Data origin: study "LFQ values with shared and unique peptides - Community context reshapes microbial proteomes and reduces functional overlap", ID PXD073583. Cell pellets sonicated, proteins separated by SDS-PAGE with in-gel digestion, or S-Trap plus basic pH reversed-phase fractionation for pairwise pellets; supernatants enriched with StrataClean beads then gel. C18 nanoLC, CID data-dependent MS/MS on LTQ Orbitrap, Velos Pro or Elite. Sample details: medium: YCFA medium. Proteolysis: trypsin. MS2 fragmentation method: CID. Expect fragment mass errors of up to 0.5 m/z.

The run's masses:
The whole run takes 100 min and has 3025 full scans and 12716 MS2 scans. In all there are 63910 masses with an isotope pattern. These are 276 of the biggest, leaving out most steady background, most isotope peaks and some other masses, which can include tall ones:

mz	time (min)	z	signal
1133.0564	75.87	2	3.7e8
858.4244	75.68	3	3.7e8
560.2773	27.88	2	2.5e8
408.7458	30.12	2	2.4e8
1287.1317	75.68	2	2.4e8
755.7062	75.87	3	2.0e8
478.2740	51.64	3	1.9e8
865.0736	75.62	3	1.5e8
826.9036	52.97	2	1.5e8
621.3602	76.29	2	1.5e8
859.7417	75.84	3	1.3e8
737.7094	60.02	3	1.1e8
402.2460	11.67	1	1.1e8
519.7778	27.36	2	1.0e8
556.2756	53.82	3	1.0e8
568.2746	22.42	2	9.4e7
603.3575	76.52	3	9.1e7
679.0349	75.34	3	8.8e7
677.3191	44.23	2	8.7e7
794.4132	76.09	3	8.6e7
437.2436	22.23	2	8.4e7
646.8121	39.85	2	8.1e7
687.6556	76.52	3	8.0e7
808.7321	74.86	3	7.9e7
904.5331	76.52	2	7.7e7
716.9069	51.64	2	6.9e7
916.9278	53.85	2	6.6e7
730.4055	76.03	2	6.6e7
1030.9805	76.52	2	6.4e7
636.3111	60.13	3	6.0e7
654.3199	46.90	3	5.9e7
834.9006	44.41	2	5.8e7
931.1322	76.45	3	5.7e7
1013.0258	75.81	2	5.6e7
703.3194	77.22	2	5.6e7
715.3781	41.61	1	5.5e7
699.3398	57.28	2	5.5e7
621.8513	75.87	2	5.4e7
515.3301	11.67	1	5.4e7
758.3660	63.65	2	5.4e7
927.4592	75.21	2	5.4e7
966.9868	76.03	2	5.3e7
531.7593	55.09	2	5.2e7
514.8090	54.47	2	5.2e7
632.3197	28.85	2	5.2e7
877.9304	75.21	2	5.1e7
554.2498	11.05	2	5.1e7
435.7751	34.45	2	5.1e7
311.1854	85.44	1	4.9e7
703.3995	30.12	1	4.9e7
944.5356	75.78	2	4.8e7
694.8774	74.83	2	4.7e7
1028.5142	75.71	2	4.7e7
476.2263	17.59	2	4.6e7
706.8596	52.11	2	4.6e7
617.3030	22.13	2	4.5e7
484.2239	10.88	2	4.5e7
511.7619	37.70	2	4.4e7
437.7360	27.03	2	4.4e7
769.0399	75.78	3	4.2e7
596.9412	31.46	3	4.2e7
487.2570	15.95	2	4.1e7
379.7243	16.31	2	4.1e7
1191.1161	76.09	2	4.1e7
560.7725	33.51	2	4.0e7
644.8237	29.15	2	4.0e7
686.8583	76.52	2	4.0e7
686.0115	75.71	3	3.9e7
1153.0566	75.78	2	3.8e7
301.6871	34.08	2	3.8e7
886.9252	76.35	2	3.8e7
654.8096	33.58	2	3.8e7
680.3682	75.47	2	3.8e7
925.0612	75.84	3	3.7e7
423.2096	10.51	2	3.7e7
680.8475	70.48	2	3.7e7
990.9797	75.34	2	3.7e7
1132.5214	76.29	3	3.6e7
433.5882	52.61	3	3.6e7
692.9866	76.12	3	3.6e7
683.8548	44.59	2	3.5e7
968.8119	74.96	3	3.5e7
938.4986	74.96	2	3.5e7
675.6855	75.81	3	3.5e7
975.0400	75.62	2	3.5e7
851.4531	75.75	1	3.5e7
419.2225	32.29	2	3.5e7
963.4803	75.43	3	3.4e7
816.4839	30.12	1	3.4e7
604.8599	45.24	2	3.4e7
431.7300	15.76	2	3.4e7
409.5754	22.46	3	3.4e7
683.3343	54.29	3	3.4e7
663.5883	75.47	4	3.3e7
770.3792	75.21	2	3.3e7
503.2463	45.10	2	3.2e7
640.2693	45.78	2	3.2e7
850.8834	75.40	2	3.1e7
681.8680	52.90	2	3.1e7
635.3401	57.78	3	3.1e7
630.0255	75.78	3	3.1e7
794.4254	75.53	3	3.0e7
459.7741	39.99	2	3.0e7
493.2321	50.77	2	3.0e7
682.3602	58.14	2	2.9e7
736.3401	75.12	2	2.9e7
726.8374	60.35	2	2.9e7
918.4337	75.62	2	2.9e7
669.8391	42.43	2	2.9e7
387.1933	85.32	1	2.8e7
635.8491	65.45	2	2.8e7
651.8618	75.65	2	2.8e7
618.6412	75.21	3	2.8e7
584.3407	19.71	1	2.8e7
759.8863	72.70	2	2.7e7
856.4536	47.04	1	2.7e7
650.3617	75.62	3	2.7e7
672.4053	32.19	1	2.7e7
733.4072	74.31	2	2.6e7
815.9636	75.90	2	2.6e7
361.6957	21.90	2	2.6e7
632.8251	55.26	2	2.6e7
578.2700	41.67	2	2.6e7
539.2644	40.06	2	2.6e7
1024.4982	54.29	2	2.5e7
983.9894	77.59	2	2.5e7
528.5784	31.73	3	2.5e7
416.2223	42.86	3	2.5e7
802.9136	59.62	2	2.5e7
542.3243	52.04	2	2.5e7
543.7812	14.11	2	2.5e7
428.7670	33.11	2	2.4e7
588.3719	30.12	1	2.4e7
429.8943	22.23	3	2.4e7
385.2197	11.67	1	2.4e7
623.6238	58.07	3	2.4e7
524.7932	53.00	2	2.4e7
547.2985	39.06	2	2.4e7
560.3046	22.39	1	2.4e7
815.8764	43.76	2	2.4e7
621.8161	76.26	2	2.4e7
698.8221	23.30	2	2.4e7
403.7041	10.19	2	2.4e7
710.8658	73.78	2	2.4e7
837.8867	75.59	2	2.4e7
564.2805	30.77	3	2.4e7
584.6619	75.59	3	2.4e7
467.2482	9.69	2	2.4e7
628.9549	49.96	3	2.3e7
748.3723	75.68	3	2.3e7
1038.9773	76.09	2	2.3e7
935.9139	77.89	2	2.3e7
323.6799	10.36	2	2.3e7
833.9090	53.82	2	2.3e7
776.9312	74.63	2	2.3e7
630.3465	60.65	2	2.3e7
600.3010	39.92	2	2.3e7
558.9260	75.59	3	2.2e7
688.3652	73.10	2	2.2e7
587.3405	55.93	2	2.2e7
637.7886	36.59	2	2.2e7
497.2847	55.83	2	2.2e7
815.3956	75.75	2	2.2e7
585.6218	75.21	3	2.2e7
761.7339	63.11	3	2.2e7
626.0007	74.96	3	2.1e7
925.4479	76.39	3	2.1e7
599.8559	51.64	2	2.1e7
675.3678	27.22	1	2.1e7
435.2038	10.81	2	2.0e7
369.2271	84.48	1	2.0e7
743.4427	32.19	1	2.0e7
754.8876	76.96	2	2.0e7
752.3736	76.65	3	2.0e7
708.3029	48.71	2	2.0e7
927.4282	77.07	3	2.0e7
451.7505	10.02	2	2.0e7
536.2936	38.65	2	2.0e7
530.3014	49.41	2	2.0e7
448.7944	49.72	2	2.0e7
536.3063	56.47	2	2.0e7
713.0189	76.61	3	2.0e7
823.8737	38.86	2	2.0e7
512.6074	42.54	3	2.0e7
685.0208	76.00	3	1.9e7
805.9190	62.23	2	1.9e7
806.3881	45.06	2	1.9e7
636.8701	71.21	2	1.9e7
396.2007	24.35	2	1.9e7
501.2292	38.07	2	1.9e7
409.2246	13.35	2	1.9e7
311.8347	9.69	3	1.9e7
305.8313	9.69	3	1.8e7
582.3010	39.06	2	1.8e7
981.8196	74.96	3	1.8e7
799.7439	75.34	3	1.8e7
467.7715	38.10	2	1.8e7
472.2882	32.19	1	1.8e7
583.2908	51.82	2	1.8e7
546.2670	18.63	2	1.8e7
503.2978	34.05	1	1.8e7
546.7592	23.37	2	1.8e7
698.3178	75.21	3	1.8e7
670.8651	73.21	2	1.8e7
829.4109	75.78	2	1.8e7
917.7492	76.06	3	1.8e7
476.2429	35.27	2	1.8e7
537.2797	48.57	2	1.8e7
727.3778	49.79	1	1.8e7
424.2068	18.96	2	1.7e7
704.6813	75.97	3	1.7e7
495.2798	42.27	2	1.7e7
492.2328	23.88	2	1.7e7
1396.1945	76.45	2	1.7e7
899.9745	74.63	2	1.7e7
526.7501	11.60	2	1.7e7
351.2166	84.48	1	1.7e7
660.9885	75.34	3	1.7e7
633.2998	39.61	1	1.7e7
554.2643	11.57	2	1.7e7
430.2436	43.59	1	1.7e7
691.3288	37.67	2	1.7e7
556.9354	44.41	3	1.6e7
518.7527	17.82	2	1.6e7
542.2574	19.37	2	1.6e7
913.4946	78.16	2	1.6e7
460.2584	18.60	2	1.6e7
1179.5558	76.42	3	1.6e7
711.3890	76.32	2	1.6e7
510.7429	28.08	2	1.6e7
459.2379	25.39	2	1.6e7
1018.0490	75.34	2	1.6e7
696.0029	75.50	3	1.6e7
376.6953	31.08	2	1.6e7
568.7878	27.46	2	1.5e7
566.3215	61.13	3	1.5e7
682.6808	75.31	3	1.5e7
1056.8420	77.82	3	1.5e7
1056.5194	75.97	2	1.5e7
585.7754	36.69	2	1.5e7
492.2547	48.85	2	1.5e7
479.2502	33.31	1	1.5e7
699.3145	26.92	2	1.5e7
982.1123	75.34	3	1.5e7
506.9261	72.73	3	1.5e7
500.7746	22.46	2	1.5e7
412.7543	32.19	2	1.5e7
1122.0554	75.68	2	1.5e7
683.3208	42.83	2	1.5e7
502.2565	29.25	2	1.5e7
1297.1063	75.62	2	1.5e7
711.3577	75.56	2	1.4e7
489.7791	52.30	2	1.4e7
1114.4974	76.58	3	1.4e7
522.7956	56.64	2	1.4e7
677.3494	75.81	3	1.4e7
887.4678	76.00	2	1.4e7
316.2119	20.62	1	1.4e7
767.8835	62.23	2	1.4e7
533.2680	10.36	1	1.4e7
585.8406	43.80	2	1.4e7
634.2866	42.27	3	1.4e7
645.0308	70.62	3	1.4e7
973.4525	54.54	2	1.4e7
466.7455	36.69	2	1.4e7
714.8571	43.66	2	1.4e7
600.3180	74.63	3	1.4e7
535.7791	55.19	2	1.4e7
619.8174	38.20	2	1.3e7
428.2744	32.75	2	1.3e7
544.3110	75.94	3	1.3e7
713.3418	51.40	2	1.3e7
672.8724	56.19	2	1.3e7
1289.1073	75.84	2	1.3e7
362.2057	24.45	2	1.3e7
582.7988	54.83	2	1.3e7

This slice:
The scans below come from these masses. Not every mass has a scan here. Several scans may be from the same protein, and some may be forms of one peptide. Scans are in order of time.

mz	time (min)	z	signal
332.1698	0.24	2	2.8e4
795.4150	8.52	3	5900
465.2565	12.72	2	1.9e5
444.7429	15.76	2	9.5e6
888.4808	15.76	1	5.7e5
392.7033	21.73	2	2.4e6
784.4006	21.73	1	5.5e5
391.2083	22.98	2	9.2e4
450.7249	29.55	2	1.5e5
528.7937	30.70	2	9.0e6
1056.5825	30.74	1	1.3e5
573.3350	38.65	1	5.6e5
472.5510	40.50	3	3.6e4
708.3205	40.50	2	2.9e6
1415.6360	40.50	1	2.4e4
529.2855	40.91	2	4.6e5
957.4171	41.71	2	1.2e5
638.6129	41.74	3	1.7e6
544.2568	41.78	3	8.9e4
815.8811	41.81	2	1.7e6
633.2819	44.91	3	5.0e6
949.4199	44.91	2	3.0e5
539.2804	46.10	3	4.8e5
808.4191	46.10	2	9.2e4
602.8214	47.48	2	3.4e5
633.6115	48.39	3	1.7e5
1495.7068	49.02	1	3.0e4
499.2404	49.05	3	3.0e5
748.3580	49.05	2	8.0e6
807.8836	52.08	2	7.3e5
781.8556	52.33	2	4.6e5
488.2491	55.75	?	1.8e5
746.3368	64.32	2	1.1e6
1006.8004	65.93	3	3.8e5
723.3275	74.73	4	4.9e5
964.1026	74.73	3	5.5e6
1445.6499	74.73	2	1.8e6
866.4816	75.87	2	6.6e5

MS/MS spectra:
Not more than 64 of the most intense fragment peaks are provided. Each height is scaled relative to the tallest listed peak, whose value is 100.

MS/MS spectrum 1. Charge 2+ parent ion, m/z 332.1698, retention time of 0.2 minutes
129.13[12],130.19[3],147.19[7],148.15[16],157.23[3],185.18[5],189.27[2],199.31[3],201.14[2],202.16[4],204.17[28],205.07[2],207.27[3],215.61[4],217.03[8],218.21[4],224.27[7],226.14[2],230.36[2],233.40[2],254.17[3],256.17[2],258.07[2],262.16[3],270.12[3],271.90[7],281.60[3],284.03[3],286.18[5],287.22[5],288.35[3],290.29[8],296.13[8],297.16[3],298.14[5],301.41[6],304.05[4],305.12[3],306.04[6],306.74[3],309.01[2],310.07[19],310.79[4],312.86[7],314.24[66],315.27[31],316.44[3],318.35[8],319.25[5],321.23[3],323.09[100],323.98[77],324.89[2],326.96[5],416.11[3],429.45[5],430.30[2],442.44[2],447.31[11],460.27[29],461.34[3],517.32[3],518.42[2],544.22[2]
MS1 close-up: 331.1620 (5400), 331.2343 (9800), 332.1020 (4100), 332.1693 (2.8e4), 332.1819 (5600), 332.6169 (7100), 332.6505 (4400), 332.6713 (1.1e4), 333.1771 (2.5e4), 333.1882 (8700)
Explained peaks: none
Possible peptides: no reliable match

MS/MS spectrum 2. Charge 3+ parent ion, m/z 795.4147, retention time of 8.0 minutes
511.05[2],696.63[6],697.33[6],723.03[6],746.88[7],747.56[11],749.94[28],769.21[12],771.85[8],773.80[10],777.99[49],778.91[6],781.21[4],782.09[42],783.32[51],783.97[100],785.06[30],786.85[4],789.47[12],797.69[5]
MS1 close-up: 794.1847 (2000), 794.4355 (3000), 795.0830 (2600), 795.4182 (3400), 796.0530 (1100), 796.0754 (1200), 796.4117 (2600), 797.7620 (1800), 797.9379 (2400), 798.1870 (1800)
Explained peaks: none
Possible peptides: unidentified

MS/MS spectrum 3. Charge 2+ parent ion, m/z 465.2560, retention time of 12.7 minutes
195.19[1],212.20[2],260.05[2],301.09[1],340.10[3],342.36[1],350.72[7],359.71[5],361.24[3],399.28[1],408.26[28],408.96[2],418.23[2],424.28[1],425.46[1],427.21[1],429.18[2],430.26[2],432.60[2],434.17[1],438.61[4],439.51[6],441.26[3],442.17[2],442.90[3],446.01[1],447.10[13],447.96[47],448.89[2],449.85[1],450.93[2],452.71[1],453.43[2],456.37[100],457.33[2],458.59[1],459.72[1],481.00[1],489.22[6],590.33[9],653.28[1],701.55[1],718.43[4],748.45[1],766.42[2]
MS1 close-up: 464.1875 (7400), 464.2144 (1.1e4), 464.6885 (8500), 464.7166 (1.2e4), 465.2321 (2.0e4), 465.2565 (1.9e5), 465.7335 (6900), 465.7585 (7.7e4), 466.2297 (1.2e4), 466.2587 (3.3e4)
Explained peaks:
260.05: y2
361.24: y3
489.22: y5
590.33: y6
718.43: y7
359.71: y7²⁺
408.26: y8²⁺
340.10: b3
441.26: b4
350.72: y7-H2O²⁺
456.37: precursor-H2O²⁺
Possible peptides:
1. NPQTGATIK [0.99]

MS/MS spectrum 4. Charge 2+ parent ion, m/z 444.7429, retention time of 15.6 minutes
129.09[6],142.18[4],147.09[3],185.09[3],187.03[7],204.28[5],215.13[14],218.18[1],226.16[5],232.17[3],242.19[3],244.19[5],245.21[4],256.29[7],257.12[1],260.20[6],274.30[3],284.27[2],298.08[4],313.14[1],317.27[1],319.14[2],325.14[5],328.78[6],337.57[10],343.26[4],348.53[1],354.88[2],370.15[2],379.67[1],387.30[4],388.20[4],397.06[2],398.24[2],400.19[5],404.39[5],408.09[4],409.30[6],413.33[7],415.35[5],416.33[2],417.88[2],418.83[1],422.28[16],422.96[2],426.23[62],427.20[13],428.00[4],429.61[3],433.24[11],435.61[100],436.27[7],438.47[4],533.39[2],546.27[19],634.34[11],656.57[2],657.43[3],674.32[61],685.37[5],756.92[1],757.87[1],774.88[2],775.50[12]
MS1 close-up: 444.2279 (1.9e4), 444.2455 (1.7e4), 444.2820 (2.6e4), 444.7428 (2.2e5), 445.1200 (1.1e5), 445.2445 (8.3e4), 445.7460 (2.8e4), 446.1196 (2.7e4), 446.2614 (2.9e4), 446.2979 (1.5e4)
Explained peaks:
147.09: y1
204.28: y2
319.14: y3
433.24: y4
546.27: y5
674.32: y6
337.57: y6²⁺
775.50: y7
215.13: b2
343.26: b3
685.37: b6
129.09: y1-H2O
325.14: b3-H2O
435.61: precursor-H2O²⁺
Possible peptides:
1. ITQINDGK [0.99]

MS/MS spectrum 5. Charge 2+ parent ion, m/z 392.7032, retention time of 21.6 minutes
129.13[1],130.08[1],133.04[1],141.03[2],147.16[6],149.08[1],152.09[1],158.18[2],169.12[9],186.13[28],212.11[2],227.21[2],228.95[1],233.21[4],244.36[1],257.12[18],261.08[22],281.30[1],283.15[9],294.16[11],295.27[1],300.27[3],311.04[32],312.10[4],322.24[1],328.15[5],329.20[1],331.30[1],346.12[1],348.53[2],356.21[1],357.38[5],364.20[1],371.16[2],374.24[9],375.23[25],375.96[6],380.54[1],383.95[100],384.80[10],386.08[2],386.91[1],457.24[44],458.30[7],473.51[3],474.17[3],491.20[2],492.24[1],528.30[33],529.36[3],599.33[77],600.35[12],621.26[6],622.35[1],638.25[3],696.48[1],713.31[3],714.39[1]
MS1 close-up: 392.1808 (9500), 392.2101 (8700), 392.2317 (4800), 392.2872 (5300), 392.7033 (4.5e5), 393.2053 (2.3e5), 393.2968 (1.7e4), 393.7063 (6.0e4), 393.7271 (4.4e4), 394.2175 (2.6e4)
Explained peaks:
147.16: y1
294.16: y2
457.24: y3
528.30: y4
599.33: y5
713.31: y6
357.38: y6²⁺
186.13: b2
257.12: b3
328.15: b4
491.20: b5
638.25: b6
169.12: b2-NH3
474.17: b5-NH3
621.26: b6-NH3
383.95: precursor-H2O²⁺
458.30: y3 M+1
529.36: y4 M+1
600.35: y5 M+1
622.35: b6-NH3 M+1
714.39: y6 M+1
Possible peptides:
1. ANAAYFK [0.99]

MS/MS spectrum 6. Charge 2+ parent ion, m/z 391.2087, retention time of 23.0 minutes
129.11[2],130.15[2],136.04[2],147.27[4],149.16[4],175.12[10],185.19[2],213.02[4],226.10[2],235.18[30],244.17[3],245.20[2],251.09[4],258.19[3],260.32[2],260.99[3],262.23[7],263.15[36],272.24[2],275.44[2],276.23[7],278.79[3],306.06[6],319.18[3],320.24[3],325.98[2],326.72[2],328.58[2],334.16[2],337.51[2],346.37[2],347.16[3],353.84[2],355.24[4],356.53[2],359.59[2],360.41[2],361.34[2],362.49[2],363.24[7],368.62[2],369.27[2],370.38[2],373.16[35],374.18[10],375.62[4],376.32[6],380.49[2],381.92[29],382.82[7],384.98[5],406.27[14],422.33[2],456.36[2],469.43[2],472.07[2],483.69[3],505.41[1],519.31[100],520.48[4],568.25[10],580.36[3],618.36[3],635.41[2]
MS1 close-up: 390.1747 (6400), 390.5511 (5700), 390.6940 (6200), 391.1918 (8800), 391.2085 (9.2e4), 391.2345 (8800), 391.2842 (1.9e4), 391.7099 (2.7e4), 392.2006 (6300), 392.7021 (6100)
Explained peaks:
147.27: y1
262.23: y2
319.18: y3
406.27: y4
519.31: y5
263.15: b2
376.32: b3
635.41: b6
244.17: y2-H2O
235.18: a2
Possible peptides:
1. YVLSGDK [0.90]

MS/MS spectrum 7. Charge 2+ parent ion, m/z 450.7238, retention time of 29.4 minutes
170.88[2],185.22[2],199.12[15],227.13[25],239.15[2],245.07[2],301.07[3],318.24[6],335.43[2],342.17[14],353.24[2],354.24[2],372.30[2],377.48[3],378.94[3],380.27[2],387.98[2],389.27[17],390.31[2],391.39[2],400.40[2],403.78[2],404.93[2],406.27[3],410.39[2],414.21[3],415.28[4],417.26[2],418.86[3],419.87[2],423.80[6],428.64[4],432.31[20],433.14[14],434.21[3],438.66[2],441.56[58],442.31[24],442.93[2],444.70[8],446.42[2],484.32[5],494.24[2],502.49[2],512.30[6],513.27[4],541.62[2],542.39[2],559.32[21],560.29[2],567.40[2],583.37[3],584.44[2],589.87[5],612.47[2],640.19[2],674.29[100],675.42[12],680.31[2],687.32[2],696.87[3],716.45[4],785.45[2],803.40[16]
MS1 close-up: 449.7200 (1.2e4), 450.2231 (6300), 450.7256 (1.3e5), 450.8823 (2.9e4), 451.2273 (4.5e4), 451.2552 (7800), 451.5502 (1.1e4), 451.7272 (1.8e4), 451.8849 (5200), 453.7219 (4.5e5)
Explained peaks:
318.24: y3
389.27: y4
559.32: y6
674.29: y7
803.40: y8
227.13: b2
342.17: b3
512.30: b5
583.37: b6
542.39: y6-NH3
785.45: y8-H2O
680.31: b7-NH3
199.12: a2
441.56: precursor-H2O²⁺
390.31: y4 M+1
560.29: y6 M+1
675.42: y7 M+1
Possible peptides:
1. PEDGIANGK [0.99]

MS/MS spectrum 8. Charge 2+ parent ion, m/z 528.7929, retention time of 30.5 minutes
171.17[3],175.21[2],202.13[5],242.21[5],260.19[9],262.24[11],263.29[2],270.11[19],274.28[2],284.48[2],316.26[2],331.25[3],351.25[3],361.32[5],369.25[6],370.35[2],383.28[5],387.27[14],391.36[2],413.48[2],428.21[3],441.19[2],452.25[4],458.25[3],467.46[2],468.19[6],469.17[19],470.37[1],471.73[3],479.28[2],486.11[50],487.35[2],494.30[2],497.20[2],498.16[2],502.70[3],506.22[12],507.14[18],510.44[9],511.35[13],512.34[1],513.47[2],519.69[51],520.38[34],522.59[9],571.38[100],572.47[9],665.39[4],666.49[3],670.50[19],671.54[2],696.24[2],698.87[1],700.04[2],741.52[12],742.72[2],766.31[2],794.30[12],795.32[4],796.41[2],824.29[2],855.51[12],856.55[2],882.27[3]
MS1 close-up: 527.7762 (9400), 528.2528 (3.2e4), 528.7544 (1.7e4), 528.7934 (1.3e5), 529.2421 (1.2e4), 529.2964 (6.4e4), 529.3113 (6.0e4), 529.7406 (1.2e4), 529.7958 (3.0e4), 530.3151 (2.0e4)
Explained peaks:
175.21: y1
274.28: y2
361.32: y3
571.38: y5
670.50: y6
741.52: y7
855.51: y8
202.13: b2
316.26: b3
387.27: b4
486.11: b5
369.25: b4-H2O
468.19: b5-H2O
469.17: b5-NH3
458.25: a5
519.69: precursor-H2O²⁺
370.35: b4-H2O M+1
470.37: b5-NH3 M+1
572.47: y5 M+1
671.54: y6 M+1
742.72: y7 M+1
856.55: y8 M+1
Possible peptides:
1. NSNAVPISVR [0.99]

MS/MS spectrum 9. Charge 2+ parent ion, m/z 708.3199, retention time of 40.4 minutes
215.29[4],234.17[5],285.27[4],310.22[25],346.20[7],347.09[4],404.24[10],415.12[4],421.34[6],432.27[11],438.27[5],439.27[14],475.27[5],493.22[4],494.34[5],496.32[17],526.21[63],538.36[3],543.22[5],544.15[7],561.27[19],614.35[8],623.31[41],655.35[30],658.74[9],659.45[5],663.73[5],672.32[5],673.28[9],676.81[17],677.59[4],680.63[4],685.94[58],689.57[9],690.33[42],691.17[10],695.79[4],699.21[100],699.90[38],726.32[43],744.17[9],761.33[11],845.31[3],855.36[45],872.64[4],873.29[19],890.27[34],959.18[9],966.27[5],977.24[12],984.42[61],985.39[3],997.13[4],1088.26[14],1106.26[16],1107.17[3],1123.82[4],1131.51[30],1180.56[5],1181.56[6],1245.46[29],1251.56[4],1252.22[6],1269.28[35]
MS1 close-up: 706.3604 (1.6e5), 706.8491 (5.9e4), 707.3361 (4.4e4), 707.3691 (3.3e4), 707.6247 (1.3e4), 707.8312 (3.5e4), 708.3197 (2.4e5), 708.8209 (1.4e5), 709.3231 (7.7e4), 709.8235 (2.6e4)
Explained peaks:
310.22: y2
439.27: y3
526.21: y4
655.35: y5
726.32: y6
855.36: y7
984.42: y8
1131.51: y9
1245.46: y10
623.31: y10²⁺
658.74: y11²⁺
285.27: b3
432.27: b4
561.27: b5
690.33: b6
761.33: b7
890.27: b8
977.24: b9
1106.26: b10
1269.28: b11
421.34: y3-H2O
966.27: y8-H2O
614.35: y10-H2O²⁺
415.12: b4-NH3
543.22: b5-H2O
544.15: b5-NH3
672.32: b6-H2O
673.28: b6-NH3
744.17: b7-NH3
873.29: b8-NH3
1088.26: b10-H2O
1251.56: b11-H2O
404.24: a4
699.21: precursor-H2O²⁺
691.17: b6 M+1
985.39: y8 M+1
1107.17: b10 M+1
Possible peptides:
1. VANFEEAESEYK [0.99]

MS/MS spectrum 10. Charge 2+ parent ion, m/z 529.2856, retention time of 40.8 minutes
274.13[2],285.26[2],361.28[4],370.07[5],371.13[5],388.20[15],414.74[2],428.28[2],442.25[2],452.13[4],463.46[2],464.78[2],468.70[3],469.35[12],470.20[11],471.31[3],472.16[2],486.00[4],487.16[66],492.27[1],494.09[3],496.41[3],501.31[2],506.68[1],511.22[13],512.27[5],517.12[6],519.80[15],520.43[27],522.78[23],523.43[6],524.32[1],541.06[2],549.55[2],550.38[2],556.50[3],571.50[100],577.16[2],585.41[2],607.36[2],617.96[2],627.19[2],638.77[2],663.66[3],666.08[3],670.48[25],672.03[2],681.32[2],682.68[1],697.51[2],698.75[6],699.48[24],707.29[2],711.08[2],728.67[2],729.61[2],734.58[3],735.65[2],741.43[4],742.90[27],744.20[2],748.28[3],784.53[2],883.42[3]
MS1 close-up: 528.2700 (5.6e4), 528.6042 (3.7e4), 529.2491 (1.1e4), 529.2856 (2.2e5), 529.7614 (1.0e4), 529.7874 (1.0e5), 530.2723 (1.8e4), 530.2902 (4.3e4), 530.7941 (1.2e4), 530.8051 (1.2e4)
Compared with scan 8, the neutral mass is about 0.99 Da heavier. The peaks in common include that scan's y3, y5, y6 and y7.
Explained peaks:
361.28: y3
571.50: y5
670.48: y6
741.43: y7
428.28: y8²⁺
388.20: b4
487.16: b5
697.51: b7
883.42: b9
371.13: b4-NH3
469.35: b5-H2O
520.43: precursor-H2O²⁺
Possible peptides:
1. N[Deamidated]SNAVPISVR [0.80]
2. NSN[Deamidated]AVPISVR [0.15]
The site of the modification is ambiguous.

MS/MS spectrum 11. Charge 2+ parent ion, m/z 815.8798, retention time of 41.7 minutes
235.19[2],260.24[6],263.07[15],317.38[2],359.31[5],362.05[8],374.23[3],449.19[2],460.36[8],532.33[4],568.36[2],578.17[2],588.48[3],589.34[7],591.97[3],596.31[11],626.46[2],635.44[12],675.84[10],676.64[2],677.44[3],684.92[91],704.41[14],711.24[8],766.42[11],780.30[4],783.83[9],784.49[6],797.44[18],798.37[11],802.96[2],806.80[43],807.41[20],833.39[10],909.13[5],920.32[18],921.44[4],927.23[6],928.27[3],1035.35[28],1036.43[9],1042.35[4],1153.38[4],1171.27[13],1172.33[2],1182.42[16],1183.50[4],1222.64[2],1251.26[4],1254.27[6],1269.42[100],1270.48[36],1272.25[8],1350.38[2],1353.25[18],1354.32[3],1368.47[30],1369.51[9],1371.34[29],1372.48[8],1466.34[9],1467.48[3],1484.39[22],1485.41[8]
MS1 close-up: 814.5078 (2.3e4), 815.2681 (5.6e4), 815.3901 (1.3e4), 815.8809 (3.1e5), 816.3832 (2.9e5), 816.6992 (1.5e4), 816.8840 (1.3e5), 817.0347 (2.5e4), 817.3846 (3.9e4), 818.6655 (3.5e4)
Explained peaks:
260.24: y2
359.31: y3
460.36: y4
589.34: y5
704.41: y6
833.39: y7
920.32: y8
1035.35: y9
1182.42: y10
1269.42: y11
635.44: y11²⁺
1368.47: y12
684.92: y12²⁺
766.42: y13²⁺
263.07: b2
362.05: b3
449.19: b4
596.31: b5
711.24: b6
927.23: b8
1042.35: b9
1171.27: b10
1272.25: b11
1371.34: b12
1484.39: b13
1350.38: y12-H2O
675.84: y12-H2O²⁺
578.17: b5-H2O
780.30: b7-H2O
909.13: b8-H2O
1153.38: b10-H2O
1254.27: b11-H2O
1353.25: b12-H2O
1466.34: b13-H2O
235.19: a2
806.80: precursor-H2O²⁺
921.44: y8 M+1
928.27: b8 M+1
1036.43: y9 M+1
1172.33: b10 M+1
1183.50: y10 M+1
1270.48: y11 M+1
1354.32: b12-H2O M+1
1369.51: y12 M+1
1372.48: b12 M+1
1467.48: b13-H2O M+1
1485.41: b13 M+1
Possible peptides:
1. VYVSM[Oxidation]DSEDETVLK [0.99]

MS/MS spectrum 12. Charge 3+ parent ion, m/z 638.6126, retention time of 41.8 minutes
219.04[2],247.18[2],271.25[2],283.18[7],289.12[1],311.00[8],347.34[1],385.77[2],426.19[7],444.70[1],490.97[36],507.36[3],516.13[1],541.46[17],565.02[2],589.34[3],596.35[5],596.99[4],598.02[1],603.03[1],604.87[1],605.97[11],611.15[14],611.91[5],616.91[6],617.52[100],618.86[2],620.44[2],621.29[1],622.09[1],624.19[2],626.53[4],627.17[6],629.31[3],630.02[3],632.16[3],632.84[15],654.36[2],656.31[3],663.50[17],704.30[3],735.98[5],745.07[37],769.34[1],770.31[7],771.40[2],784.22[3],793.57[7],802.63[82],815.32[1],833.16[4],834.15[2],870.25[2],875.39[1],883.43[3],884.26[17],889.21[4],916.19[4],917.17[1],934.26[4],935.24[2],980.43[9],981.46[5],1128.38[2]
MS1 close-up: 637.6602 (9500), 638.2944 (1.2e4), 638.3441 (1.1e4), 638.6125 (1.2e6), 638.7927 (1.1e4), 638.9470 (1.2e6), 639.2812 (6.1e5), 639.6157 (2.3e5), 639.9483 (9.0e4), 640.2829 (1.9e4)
Explained peaks:
656.31: y6
770.31: y7
883.43: y8
980.43: y9
490.97: y9²⁺
541.46: y10²⁺
605.97: y11²⁺
663.50: y12²⁺
745.07: y13²⁺
802.63: y14²⁺
311.00: b2
426.19: b3
704.30: b5
833.16: b6
934.26: b7
784.22: b13²⁺
654.36: y12-H2O²⁺
916.19: b7-H2O
884.26: b15²⁺ or y15²⁺
632.84: precursor-H2O³⁺
771.40: y7 M+1
834.15: b6 M+1
917.17: b7-H2O M+1
935.24: b7 M+1
981.46: y9 M+1
Possible peptides:
1. M[Oxidation]YDYDETPINDGHSLK [0.99]

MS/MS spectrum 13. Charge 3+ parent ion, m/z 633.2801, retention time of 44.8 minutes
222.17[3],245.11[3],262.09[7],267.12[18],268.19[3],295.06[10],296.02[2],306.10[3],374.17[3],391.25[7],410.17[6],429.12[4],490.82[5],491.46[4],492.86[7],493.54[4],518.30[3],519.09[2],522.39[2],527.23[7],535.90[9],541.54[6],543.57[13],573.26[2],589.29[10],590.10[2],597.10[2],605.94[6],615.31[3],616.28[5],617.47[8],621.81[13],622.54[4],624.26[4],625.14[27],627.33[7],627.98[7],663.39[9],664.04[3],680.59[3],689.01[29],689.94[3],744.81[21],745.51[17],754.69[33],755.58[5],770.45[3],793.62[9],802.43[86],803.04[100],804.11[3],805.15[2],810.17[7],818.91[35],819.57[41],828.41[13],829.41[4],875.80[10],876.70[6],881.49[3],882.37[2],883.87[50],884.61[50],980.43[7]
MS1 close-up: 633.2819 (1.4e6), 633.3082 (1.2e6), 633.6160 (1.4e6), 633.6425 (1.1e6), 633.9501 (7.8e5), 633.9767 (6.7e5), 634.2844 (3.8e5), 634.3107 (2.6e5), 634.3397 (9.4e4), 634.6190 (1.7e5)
Relative to scan 12, the neutral mass is about 16.00 Da lighter. Shared peaks include that scan's y7, y9, y9²⁺, y11²⁺, y12²⁺, y13²⁺ and y14²⁺. Shifted by that mass: that scan's b2 to 295.06, b3 to 410.17.
Explained peaks:
770.45: y7
980.43: y9
490.82: y9²⁺
605.94: y11²⁺
663.39: y12²⁺
744.81: y13²⁺
802.43: y14²⁺
883.87: y15²⁺
295.06: b2
410.17: b3
573.26: b4
621.81: b10²⁺
819.57: b14²⁺
793.62: y14-H2O²⁺
267.12: a2
Possible peptides:
1. MYDYDETPINDGHSLK [0.99]

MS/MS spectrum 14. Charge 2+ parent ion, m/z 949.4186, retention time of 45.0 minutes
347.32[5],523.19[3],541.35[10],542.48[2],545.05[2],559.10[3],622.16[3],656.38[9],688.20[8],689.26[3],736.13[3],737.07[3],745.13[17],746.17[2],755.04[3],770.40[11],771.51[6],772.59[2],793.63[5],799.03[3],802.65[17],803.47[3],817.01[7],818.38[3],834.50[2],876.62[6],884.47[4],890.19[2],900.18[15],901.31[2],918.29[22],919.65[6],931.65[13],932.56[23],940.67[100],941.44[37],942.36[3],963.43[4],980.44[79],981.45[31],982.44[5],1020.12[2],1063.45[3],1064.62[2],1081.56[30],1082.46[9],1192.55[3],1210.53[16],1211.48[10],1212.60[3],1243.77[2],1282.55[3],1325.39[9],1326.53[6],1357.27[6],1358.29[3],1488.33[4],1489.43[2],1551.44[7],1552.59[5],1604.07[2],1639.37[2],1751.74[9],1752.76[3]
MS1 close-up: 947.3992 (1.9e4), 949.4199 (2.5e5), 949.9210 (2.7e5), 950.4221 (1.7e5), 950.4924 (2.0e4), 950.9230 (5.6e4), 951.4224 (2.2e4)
The same neutral mass as scan 13, at another charge and at about the same time. Recurring here: scan 13's y7, y9, y13²⁺ and y14²⁺.
Explained peaks:
347.32: y3
541.35: y5
656.38: y6
770.40: y7
980.44: y9
1081.56: y10
1210.53: y11
1325.39: y12
745.13: y13²⁺
802.65: y14²⁺
688.20: b5
918.29: b7
1551.44: b13
1751.74: b15
523.19: y5-H2O
963.43: y9-NH3
1063.45: y10-H2O
1192.55: y11-H2O
900.18: b7-H2O
545.05: a4
940.67: precursor-H2O²⁺
542.48: y5 M+1
689.26: b5 M+1
771.51: y7 M+1
901.31: b7-H2O M+1
981.45: y9 M+1
1082.46: y10 M+1
1211.48: y11 M+1
1326.53: y12 M+1
1552.59: b13 M+1
1752.76: b15 M+1
Possible peptides:
1. MYDYDETPINDGHSLK [0.99]

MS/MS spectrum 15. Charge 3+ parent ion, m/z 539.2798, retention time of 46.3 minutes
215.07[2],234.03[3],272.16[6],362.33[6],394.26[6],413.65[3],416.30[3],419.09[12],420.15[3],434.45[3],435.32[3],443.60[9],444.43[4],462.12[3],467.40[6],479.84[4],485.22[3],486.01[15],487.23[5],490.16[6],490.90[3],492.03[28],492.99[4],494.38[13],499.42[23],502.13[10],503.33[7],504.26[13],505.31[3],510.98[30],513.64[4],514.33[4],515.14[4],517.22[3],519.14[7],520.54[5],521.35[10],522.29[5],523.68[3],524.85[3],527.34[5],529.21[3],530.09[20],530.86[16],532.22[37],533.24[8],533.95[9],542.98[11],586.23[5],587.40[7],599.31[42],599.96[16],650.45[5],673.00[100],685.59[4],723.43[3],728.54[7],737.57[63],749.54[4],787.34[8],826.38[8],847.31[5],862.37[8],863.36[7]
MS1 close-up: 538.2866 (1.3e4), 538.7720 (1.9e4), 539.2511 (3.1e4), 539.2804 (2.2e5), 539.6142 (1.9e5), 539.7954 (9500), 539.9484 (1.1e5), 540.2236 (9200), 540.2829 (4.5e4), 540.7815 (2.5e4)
Explained peaks:
416.30: y4
787.34: y7
443.60: y8²⁺
494.38: y9²⁺
542.98: y10²⁺
599.31: y11²⁺
673.00: y12²⁺
737.57: y13²⁺
492.03: y13³⁺
272.16: b3
419.09: b4
532.22: b5
504.26: a5
420.15: b4 M+1
533.24: b5 M+1
Possible peptides:
1. AAEFIPTVHM[Oxidation]SLAGR [0.99]

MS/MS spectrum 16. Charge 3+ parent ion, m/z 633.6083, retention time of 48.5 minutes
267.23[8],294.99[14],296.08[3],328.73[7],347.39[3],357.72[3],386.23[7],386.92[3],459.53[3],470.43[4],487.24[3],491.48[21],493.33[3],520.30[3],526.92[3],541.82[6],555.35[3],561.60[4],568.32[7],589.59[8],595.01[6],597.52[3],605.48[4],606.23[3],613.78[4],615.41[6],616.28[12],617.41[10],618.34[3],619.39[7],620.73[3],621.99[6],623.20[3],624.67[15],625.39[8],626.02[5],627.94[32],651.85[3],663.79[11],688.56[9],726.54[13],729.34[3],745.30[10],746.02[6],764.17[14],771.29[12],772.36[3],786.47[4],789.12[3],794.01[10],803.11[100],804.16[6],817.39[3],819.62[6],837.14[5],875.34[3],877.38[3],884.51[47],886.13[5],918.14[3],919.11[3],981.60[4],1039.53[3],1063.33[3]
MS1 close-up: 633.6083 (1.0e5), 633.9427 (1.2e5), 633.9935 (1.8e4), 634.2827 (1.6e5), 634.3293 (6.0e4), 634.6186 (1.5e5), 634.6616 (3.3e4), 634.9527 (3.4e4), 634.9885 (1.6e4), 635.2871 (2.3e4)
Against scan 13, the neutral mass is about 0.98 Da heavier. Recurring here: that scan's b2, y12²⁺ and y13²⁺.
Explained peaks:
771.29: y7
981.60: y9
491.48: y9²⁺
541.82: y10²⁺
663.79: y12²⁺
745.30: y13²⁺
803.11: y14²⁺
294.99: b2
817.39: b6
794.01: y14-H2O²⁺
884.51: y8 or y15²⁺
627.94: precursor-H2O³⁺
772.36: y7 M+1
Possible peptides:
1. MYDYDETPIN[Deamidated]DGHSLK [0.95]

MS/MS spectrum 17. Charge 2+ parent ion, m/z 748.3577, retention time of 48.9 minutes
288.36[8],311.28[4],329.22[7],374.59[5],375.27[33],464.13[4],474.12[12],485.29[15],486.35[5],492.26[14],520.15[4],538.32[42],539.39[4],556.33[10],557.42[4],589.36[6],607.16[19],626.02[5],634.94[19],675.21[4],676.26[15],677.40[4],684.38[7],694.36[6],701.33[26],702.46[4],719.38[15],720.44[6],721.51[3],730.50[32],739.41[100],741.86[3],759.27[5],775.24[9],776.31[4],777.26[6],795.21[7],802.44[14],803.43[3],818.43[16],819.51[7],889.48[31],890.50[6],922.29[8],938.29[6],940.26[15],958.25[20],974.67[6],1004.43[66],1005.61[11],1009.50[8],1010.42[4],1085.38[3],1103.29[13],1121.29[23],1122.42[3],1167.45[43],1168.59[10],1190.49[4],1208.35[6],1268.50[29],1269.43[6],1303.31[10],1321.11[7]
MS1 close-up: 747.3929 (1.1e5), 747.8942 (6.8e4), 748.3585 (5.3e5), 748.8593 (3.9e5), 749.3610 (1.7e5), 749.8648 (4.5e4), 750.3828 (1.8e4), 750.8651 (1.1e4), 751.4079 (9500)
Explained peaks:
288.36: y2
375.27: y3
538.32: y4
701.33: y5
802.44: y6
889.48: y7
1004.43: y8
1167.45: y9
1268.50: y10
634.94: y10²⁺
329.22: b4
492.26: b5
607.16: b6
694.36: b7
795.21: b8
958.25: b9
1121.29: b10
1208.35: b11
311.28: b4-H2O
474.12: b5-H2O
589.36: b6-H2O
676.26: b7-H2O
777.26: b8-H2O
940.26: b9-H2O
1103.29: b10-H2O
1190.49: b11-H2O
464.13: a5
739.41: precursor-H2O²⁺
539.39: y4 M+1
677.40: b7-H2O M+1
702.46: y5 M+1
803.43: y6 M+1
890.50: y7 M+1
1005.61: y8 M+1
1122.42: b10 M+1
1168.59: y9 M+1
1269.43: y10 M+1
Possible peptides:
1. AGVTYDSTYYSLR [0.99]

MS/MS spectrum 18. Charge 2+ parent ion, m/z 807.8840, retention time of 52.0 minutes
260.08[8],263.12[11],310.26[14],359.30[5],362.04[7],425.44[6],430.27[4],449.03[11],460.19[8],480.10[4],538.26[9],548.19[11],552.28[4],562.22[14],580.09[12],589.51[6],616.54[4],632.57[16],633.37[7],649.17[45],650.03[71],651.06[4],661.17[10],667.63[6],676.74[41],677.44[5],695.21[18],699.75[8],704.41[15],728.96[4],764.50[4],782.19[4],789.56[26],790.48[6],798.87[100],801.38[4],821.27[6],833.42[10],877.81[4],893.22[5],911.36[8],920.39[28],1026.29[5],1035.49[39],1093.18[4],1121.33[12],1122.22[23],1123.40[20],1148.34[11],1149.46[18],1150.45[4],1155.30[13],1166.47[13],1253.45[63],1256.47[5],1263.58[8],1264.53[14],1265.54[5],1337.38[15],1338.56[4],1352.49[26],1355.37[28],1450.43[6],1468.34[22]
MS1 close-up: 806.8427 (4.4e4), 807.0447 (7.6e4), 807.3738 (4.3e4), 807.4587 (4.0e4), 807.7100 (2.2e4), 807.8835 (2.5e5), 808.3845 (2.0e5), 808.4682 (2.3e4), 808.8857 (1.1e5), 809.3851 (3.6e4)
Relative to scan 11, this peptide measures about 15.99 Da lighter. Recurring here: that scan's b4, y2, y3, y4, y6, y7, y8 and y9. Moved by the same mass: scan 11's b5 to 580.09, b6 to 695.21, b8 to 911.36, b9 to 1026.29, b10 to 1155.30.
Explained peaks:
260.08: y2
359.30: y3
460.19: y4
704.41: y6
833.42: y7
920.39: y8
1035.49: y9
1166.47: y10
1253.45: y11
1352.49: y12
676.74: y12²⁺
263.12: b2
362.04: b3
449.03: b4
580.09: b5
695.21: b6
782.19: b7
911.36: b8
1026.29: b9
1155.30: b10
1256.47: b11
1355.37: b12
1468.34: b13
1148.34: y10-H2O
1149.46: y10-NH3
562.22: b5-H2O
893.22: b8-H2O
1337.38: b12-H2O
1450.43: b13-H2O
552.28: a5
798.87: precursor-H2O²⁺
1150.45: y10-NH3 M+1
1338.56: b12-H2O M+1
Possible peptides:
1. VYVSMDSEDETVLK [0.99]

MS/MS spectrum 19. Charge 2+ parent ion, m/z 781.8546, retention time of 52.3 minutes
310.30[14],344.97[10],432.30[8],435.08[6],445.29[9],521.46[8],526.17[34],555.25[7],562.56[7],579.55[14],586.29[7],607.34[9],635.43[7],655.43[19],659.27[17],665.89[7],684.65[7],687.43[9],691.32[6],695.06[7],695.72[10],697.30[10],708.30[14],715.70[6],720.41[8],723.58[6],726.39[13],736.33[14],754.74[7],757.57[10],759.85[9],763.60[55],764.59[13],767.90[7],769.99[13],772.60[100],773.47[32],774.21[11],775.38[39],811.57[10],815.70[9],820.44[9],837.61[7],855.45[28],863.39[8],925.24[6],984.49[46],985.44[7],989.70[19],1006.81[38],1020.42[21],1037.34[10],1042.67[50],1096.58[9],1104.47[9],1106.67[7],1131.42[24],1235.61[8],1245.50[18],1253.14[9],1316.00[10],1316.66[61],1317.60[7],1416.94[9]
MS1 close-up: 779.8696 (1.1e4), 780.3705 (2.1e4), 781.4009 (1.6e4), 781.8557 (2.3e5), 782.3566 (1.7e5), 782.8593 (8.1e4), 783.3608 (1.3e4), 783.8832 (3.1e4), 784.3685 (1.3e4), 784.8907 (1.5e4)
Compared with scan 9, this peptide measures about 147.07 Da heavier. Recurring here: scan 9's y2, y4, y5, y6, y7, y8, y9 and y10. Shifted by that mass: scan 9's b3 to 432.30 (b4 here), b4 to 579.55 (b5 here), b8 to 1037.34 (b9 here).
Explained peaks:
310.30: y2
526.17: y4
655.43: y5
726.39: y6
855.45: y7
984.49: y8
1131.42: y9
1245.50: y10
1316.66: y11
432.30: b4
579.55: b5
1037.34: b9
691.32: b6-NH3
820.44: b7-NH3
1020.42: b9-NH3
1106.67: b10-H2O
1235.61: b11-H2O
1096.58: a10
772.60: precursor-H2O²⁺
985.44: y8 M+1
1317.60: y11 M+1
Possible peptides:
1. FVANFEEAESEYK [0.99]

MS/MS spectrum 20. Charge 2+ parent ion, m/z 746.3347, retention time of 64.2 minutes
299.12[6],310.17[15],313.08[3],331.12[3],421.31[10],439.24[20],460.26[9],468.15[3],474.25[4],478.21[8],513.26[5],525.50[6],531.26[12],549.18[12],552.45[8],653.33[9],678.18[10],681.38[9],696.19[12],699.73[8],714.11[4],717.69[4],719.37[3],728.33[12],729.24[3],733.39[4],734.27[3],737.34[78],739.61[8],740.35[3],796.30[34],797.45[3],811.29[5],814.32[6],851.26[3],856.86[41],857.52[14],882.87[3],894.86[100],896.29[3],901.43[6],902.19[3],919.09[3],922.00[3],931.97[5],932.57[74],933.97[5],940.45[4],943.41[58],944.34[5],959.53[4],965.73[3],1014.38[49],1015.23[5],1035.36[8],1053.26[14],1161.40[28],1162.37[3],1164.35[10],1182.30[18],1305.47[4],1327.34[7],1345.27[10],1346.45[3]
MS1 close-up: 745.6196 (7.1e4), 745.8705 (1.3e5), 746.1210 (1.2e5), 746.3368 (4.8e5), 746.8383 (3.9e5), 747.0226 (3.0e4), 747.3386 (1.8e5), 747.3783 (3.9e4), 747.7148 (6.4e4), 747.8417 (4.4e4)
Explained peaks:
310.17: y2
439.24: y3
681.38: y5
796.30: y6
943.41: y7
1014.38: y8
1161.40: y9
1305.47: y11
653.33: y11²⁺
331.12: b4
478.21: b5
549.18: b6
696.19: b7
811.29: b8
940.45: b9
1053.26: b10
1182.30: b11
1345.27: b12
313.08: b4-H2O
460.26: b5-H2O
531.26: b6-H2O
678.18: b7-H2O
1035.36: b10-H2O
1164.35: b11-H2O
1327.34: b12-H2O
737.34: precursor-H2O²⁺
797.45: y6 M+1
944.34: y7 M+1
1015.23: y8 M+1
1162.37: y9 M+1
1346.45: b12 M+1
Possible peptides:
1. ADGSFAFDEIEYK [0.99]

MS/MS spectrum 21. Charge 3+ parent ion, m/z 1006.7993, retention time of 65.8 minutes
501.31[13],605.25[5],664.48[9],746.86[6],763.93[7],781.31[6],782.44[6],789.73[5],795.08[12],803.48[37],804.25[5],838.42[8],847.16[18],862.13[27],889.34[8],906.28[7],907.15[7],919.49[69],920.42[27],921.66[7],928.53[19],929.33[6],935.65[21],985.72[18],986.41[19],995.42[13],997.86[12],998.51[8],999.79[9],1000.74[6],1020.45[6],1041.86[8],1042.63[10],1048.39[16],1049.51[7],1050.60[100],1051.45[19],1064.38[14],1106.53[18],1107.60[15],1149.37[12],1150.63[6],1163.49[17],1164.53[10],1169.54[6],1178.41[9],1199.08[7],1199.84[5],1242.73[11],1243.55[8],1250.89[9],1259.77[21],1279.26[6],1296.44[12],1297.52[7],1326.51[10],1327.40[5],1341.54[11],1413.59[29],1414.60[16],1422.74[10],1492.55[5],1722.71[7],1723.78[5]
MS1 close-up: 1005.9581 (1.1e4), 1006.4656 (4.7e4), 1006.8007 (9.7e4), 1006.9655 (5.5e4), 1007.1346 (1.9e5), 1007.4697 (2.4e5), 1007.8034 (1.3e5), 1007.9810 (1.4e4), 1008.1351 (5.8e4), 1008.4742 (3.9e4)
Explained peaks:
501.31: y3
664.48: y4
919.49: y7
1048.39: y8
1163.49: y9
1326.51: y10
1413.59: y11
763.93: y12²⁺
1722.71: y14
862.13: y14²⁺
935.65: y15²⁺
999.79: y16²⁺
1106.53: y18²⁺
1020.45: b10
1149.37: b11
1296.44: b12
1492.55: b14
746.86: b14²⁺
803.48: b15²⁺
847.16: b16²⁺
928.53: b17²⁺
986.41: b18²⁺
1050.60: b19²⁺
1259.77: b23²⁺
1341.54: b24²⁺
1422.74: b25²⁺
1178.41: b22²⁺ or y20²⁺
920.42: y7 M+1
1164.53: y9 M+1
1297.52: b12 M+1
1327.40: y10 M+1
1414.60: y11 M+1
1723.78: y14 M+1
Possible peptides:
1. KAYNDASGNVEFPVISYDEPGTYYYR [0.99]

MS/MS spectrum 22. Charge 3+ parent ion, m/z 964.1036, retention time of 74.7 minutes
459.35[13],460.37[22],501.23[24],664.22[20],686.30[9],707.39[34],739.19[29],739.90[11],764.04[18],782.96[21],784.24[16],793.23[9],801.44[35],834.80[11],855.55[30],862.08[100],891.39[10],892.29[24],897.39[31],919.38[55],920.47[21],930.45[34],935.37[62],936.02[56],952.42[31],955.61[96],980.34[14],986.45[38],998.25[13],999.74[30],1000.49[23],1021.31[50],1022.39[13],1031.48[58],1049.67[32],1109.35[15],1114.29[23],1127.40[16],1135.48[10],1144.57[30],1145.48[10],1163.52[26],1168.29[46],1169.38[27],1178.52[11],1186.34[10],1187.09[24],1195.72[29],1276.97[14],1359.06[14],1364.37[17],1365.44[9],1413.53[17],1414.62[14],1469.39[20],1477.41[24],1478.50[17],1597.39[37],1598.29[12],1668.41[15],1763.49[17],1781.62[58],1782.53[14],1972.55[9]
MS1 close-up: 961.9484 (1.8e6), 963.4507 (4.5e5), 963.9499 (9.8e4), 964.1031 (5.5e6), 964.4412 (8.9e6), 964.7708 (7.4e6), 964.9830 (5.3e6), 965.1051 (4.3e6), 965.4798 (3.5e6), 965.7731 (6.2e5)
Against scan 21, the neutral mass is about 128.09 Da lighter. Recurring here: scan 21's y4, y7, y9, y11, y12²⁺, y14²⁺, y15²⁺ and y16²⁺. Shifted by that mass, divided by the ion's charge: that scan's b10 to 892.29 (b9 here), b11 to 1021.31 (b10 here), b12 to 1168.29 (b11 here), b15²⁺ to 739.19 (b14²⁺ here), b16²⁺ to 782.96 (b15²⁺ here).
Explained peaks:
501.23: y3
664.22: y4
919.38: y7
460.37: y7²⁺
1163.52: y9
1413.53: y11
707.39: y11²⁺
764.04: y12²⁺
862.08: y14²⁺
935.37: y15²⁺
999.74: y16²⁺
1049.67: y17²⁺
1135.48: y19²⁺
1178.52: y20²⁺
793.23: b8
892.29: b9
1021.31: b10
1168.29: b11
739.19: b14²⁺
782.96: b15²⁺
986.45: b18²⁺
1114.29: b21²⁺
1195.72: b22²⁺
1276.97: b23²⁺
1359.06: b24²⁺
855.55: b16-H2O²⁺
920.47: y7 M+1
1022.39: b10 M+1
1169.38: b11 M+1
1414.62: y11 M+1
Possible peptides:
1. AYNDASGNVEFPVISYDEPGTYYYR [0.99]

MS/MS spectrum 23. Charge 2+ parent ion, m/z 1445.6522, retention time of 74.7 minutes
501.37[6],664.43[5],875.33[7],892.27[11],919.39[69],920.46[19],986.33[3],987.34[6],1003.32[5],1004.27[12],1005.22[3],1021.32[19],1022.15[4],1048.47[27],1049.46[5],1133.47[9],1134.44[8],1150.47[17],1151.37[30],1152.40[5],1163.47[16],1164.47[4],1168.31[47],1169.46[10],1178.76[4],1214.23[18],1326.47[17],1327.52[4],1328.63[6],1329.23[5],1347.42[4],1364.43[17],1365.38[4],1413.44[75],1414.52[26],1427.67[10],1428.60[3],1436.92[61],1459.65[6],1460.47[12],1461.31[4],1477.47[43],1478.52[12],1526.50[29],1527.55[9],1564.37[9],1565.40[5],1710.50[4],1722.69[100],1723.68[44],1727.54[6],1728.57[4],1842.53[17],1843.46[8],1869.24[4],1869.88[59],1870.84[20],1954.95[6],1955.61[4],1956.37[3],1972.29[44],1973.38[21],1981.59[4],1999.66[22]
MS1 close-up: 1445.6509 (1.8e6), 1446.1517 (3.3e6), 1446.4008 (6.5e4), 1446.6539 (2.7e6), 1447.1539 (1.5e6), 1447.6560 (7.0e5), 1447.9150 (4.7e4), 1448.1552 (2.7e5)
Same neutral mass as scan 22, at another charge and at about the same time. Shared peaks include scan 22's b10, b11, y3, y4, y7, y9, y11 and y20²⁺.
Explained peaks:
501.37: y3
664.43: y4
919.39: y7
1048.47: y8
1163.47: y9
1326.47: y10
1413.44: y11
1526.50: y12
1722.69: y14
1869.88: y15
1178.76: y20²⁺
1214.23: y21²⁺
1328.63: y23²⁺
892.27: b9
1021.32: b10
1168.31: b11
1364.43: b13
1477.47: b14
1727.54: b16
1842.53: b17
875.33: b9-NH3
1003.32: b10-H2O
1004.27: b10-NH3
1150.47: b11-H2O
1151.37: b11-NH3
1347.42: b13-NH3
1459.65: b14-H2O
1460.47: b14-NH3
1710.50: b16-NH3
1436.92: precursor-H2O²⁺
920.46: y7 M+1
1005.22: b10-NH3 M+1
1022.15: b10 M+1
1152.40: b11-NH3 M+1
1164.47: y9 M+1
1169.46: b11 M+1
1327.52: y10 M+1
1365.38: b13 M+1
1414.52: y11 M+1
1461.31: b14-NH3 M+1
1478.52: b14 M+1
1527.55: y12 M+1
1723.68: y14 M+1
1728.57: b16 M+1
1843.46: b17 M+1
1870.84: y15 M+1
Possible peptides:
1. AYNDASGNVEFPVISYDEPGTYYYR [0.99]

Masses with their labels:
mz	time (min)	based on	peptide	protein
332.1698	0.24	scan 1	unlabelled	-
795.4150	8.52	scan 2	unlabelled	-
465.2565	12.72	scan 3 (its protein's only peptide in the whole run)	NPQTGATIK	DNA-binding protein HU-beta (A0A1M5YL47) (rests on one peptide)
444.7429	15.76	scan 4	ITQINDGK	Fibro-slime domain-containing protein/pilin isopeptide linkage domain-containing protein (A0A1M5Z3J3)
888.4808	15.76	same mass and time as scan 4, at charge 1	ITQINDGK	Fibro-slime domain-containing protein/pilin isopeptide linkage domain-containing protein (A0A1M5Z3J3)
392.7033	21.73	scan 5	ANAAYFK	Fibro-slime domain-containing protein/pilin isopeptide linkage domain-containing protein (A0A1M5Z3J3)
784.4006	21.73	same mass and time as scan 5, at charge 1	ANAAYFK	Fibro-slime domain-containing protein/pilin isopeptide linkage domain-containing protein (A0A1M5Z3J3)
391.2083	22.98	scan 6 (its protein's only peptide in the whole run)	YVLSGDK	DUF4367 domain-containing protein (A0A1M6CNY1) (rests on one peptide)
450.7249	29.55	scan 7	PEDGIANGK	Fibro-slime domain-containing protein/pilin isopeptide linkage domain-containing protein (A0A1M5Z3J3)
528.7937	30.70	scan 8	NSNAVPISVR	Fibro-slime domain-containing protein/pilin isopeptide linkage domain-containing protein (A0A1M5Z3J3)
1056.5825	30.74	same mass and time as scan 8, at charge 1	NSNAVPISVR	Fibro-slime domain-containing protein/pilin isopeptide linkage domain-containing protein (A0A1M5Z3J3)
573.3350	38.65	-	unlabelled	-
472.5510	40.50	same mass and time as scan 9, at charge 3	VANFEEAESEYK	Fibro-slime domain-containing protein/pilin isopeptide linkage domain-containing protein (A0A1M5Z3J3)
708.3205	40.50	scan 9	VANFEEAESEYK	Fibro-slime domain-containing protein/pilin isopeptide linkage domain-containing protein (A0A1M5Z3J3)
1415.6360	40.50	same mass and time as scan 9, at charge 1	VANFEEAESEYK	Fibro-slime domain-containing protein/pilin isopeptide linkage domain-containing protein (A0A1M5Z3J3)
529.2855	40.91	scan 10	N[Deamidated]SNAVPISVR (site uncertain)	Fibro-slime domain-containing protein/pilin isopeptide linkage domain-containing protein (A0A1M5Z3J3)
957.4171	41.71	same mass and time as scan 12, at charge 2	M[Oxidation]YDYDETPINDGHSLK	Fibro-slime domain-containing protein/pilin isopeptide linkage domain-containing protein (A0A1M5Z3J3)
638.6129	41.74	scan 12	M[Oxidation]YDYDETPINDGHSLK	Fibro-slime domain-containing protein/pilin isopeptide linkage domain-containing protein (A0A1M5Z3J3)
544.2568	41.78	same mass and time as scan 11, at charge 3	VYVSM[Oxidation]DSEDETVLK	Fibro-slime domain-containing protein/pilin isopeptide linkage domain-containing protein (A0A1M5Z3J3)
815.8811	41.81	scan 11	VYVSM[Oxidation]DSEDETVLK	Fibro-slime domain-containing protein/pilin isopeptide linkage domain-containing protein (A0A1M5Z3J3)
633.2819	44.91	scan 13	MYDYDETPINDGHSLK	Fibro-slime domain-containing protein/pilin isopeptide linkage domain-containing protein (A0A1M5Z3J3)
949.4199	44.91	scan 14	MYDYDETPINDGHSLK	Fibro-slime domain-containing protein/pilin isopeptide linkage domain-containing protein (A0A1M5Z3J3)
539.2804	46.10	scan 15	AAEFIPTVHM[Oxidation]SLAGR	Fibro-slime domain-containing protein/pilin isopeptide linkage domain-containing protein (A0A1M5Z3J3)
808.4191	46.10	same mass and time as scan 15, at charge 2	AAEFIPTVHM[Oxidation]SLAGR	Fibro-slime domain-containing protein/pilin isopeptide linkage domain-containing protein (A0A1M5Z3J3)
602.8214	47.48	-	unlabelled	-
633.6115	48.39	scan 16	MYDYDETPIN[Deamidated]DGHSLK	Fibro-slime domain-containing protein/pilin isopeptide linkage domain-containing protein (A0A1M5Z3J3)
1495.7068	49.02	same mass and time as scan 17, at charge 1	AGVTYDSTYYSLR	Fibro-slime domain-containing protein/pilin isopeptide linkage domain-containing protein (A0A1M5Z3J3)
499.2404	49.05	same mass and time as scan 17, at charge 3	AGVTYDSTYYSLR	Fibro-slime domain-containing protein/pilin isopeptide linkage domain-containing protein (A0A1M5Z3J3)
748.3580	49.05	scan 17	AGVTYDSTYYSLR	Fibro-slime domain-containing protein/pilin isopeptide linkage domain-containing protein (A0A1M5Z3J3)
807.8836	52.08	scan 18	VYVSMDSEDETVLK	Fibro-slime domain-containing protein/pilin isopeptide linkage domain-containing protein (A0A1M5Z3J3)
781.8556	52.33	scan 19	FVANFEEAESEYK	Fibro-slime domain-containing protein/pilin isopeptide linkage domain-containing protein (A0A1M5Z3J3)
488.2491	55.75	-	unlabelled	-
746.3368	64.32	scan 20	ADGSFAFDEIEYK	Fibro-slime domain-containing protein/pilin isopeptide linkage domain-containing protein (A0A1M5Z3J3)
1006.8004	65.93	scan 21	KAYNDASGNVEFPVISYDEPGTYYYR	Fibro-slime domain-containing protein/pilin isopeptide linkage domain-containing protein (A0A1M5Z3J3)
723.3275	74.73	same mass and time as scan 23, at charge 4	AYNDASGNVEFPVISYDEPGTYYYR	Fibro-slime domain-containing protein/pilin isopeptide linkage domain-containing protein (A0A1M5Z3J3)
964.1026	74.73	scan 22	AYNDASGNVEFPVISYDEPGTYYYR	Fibro-slime domain-containing protein/pilin isopeptide linkage domain-containing protein (A0A1M5Z3J3)
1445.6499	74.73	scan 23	AYNDASGNVEFPVISYDEPGTYYYR	Fibro-slime domain-containing protein/pilin isopeptide linkage domain-containing protein (A0A1M5Z3J3)
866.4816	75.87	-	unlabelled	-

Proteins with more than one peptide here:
- Scans 4, 5, 7, 8, 9, 10, 11, 12, 13, 14, 15, 16, 17, 18, 19, 20, 21, 22 and 23: 13 peptides of Fibro-slime domain-containing protein/pilin isopeptide linkage domain-containing protein (SAMN02745229_01975, A0A1M5Z3J3, Butyrivibrio fibrisolvens). These scans cover residues 261-288, 316-409, 516-524 and 689-701 of its 883 residues.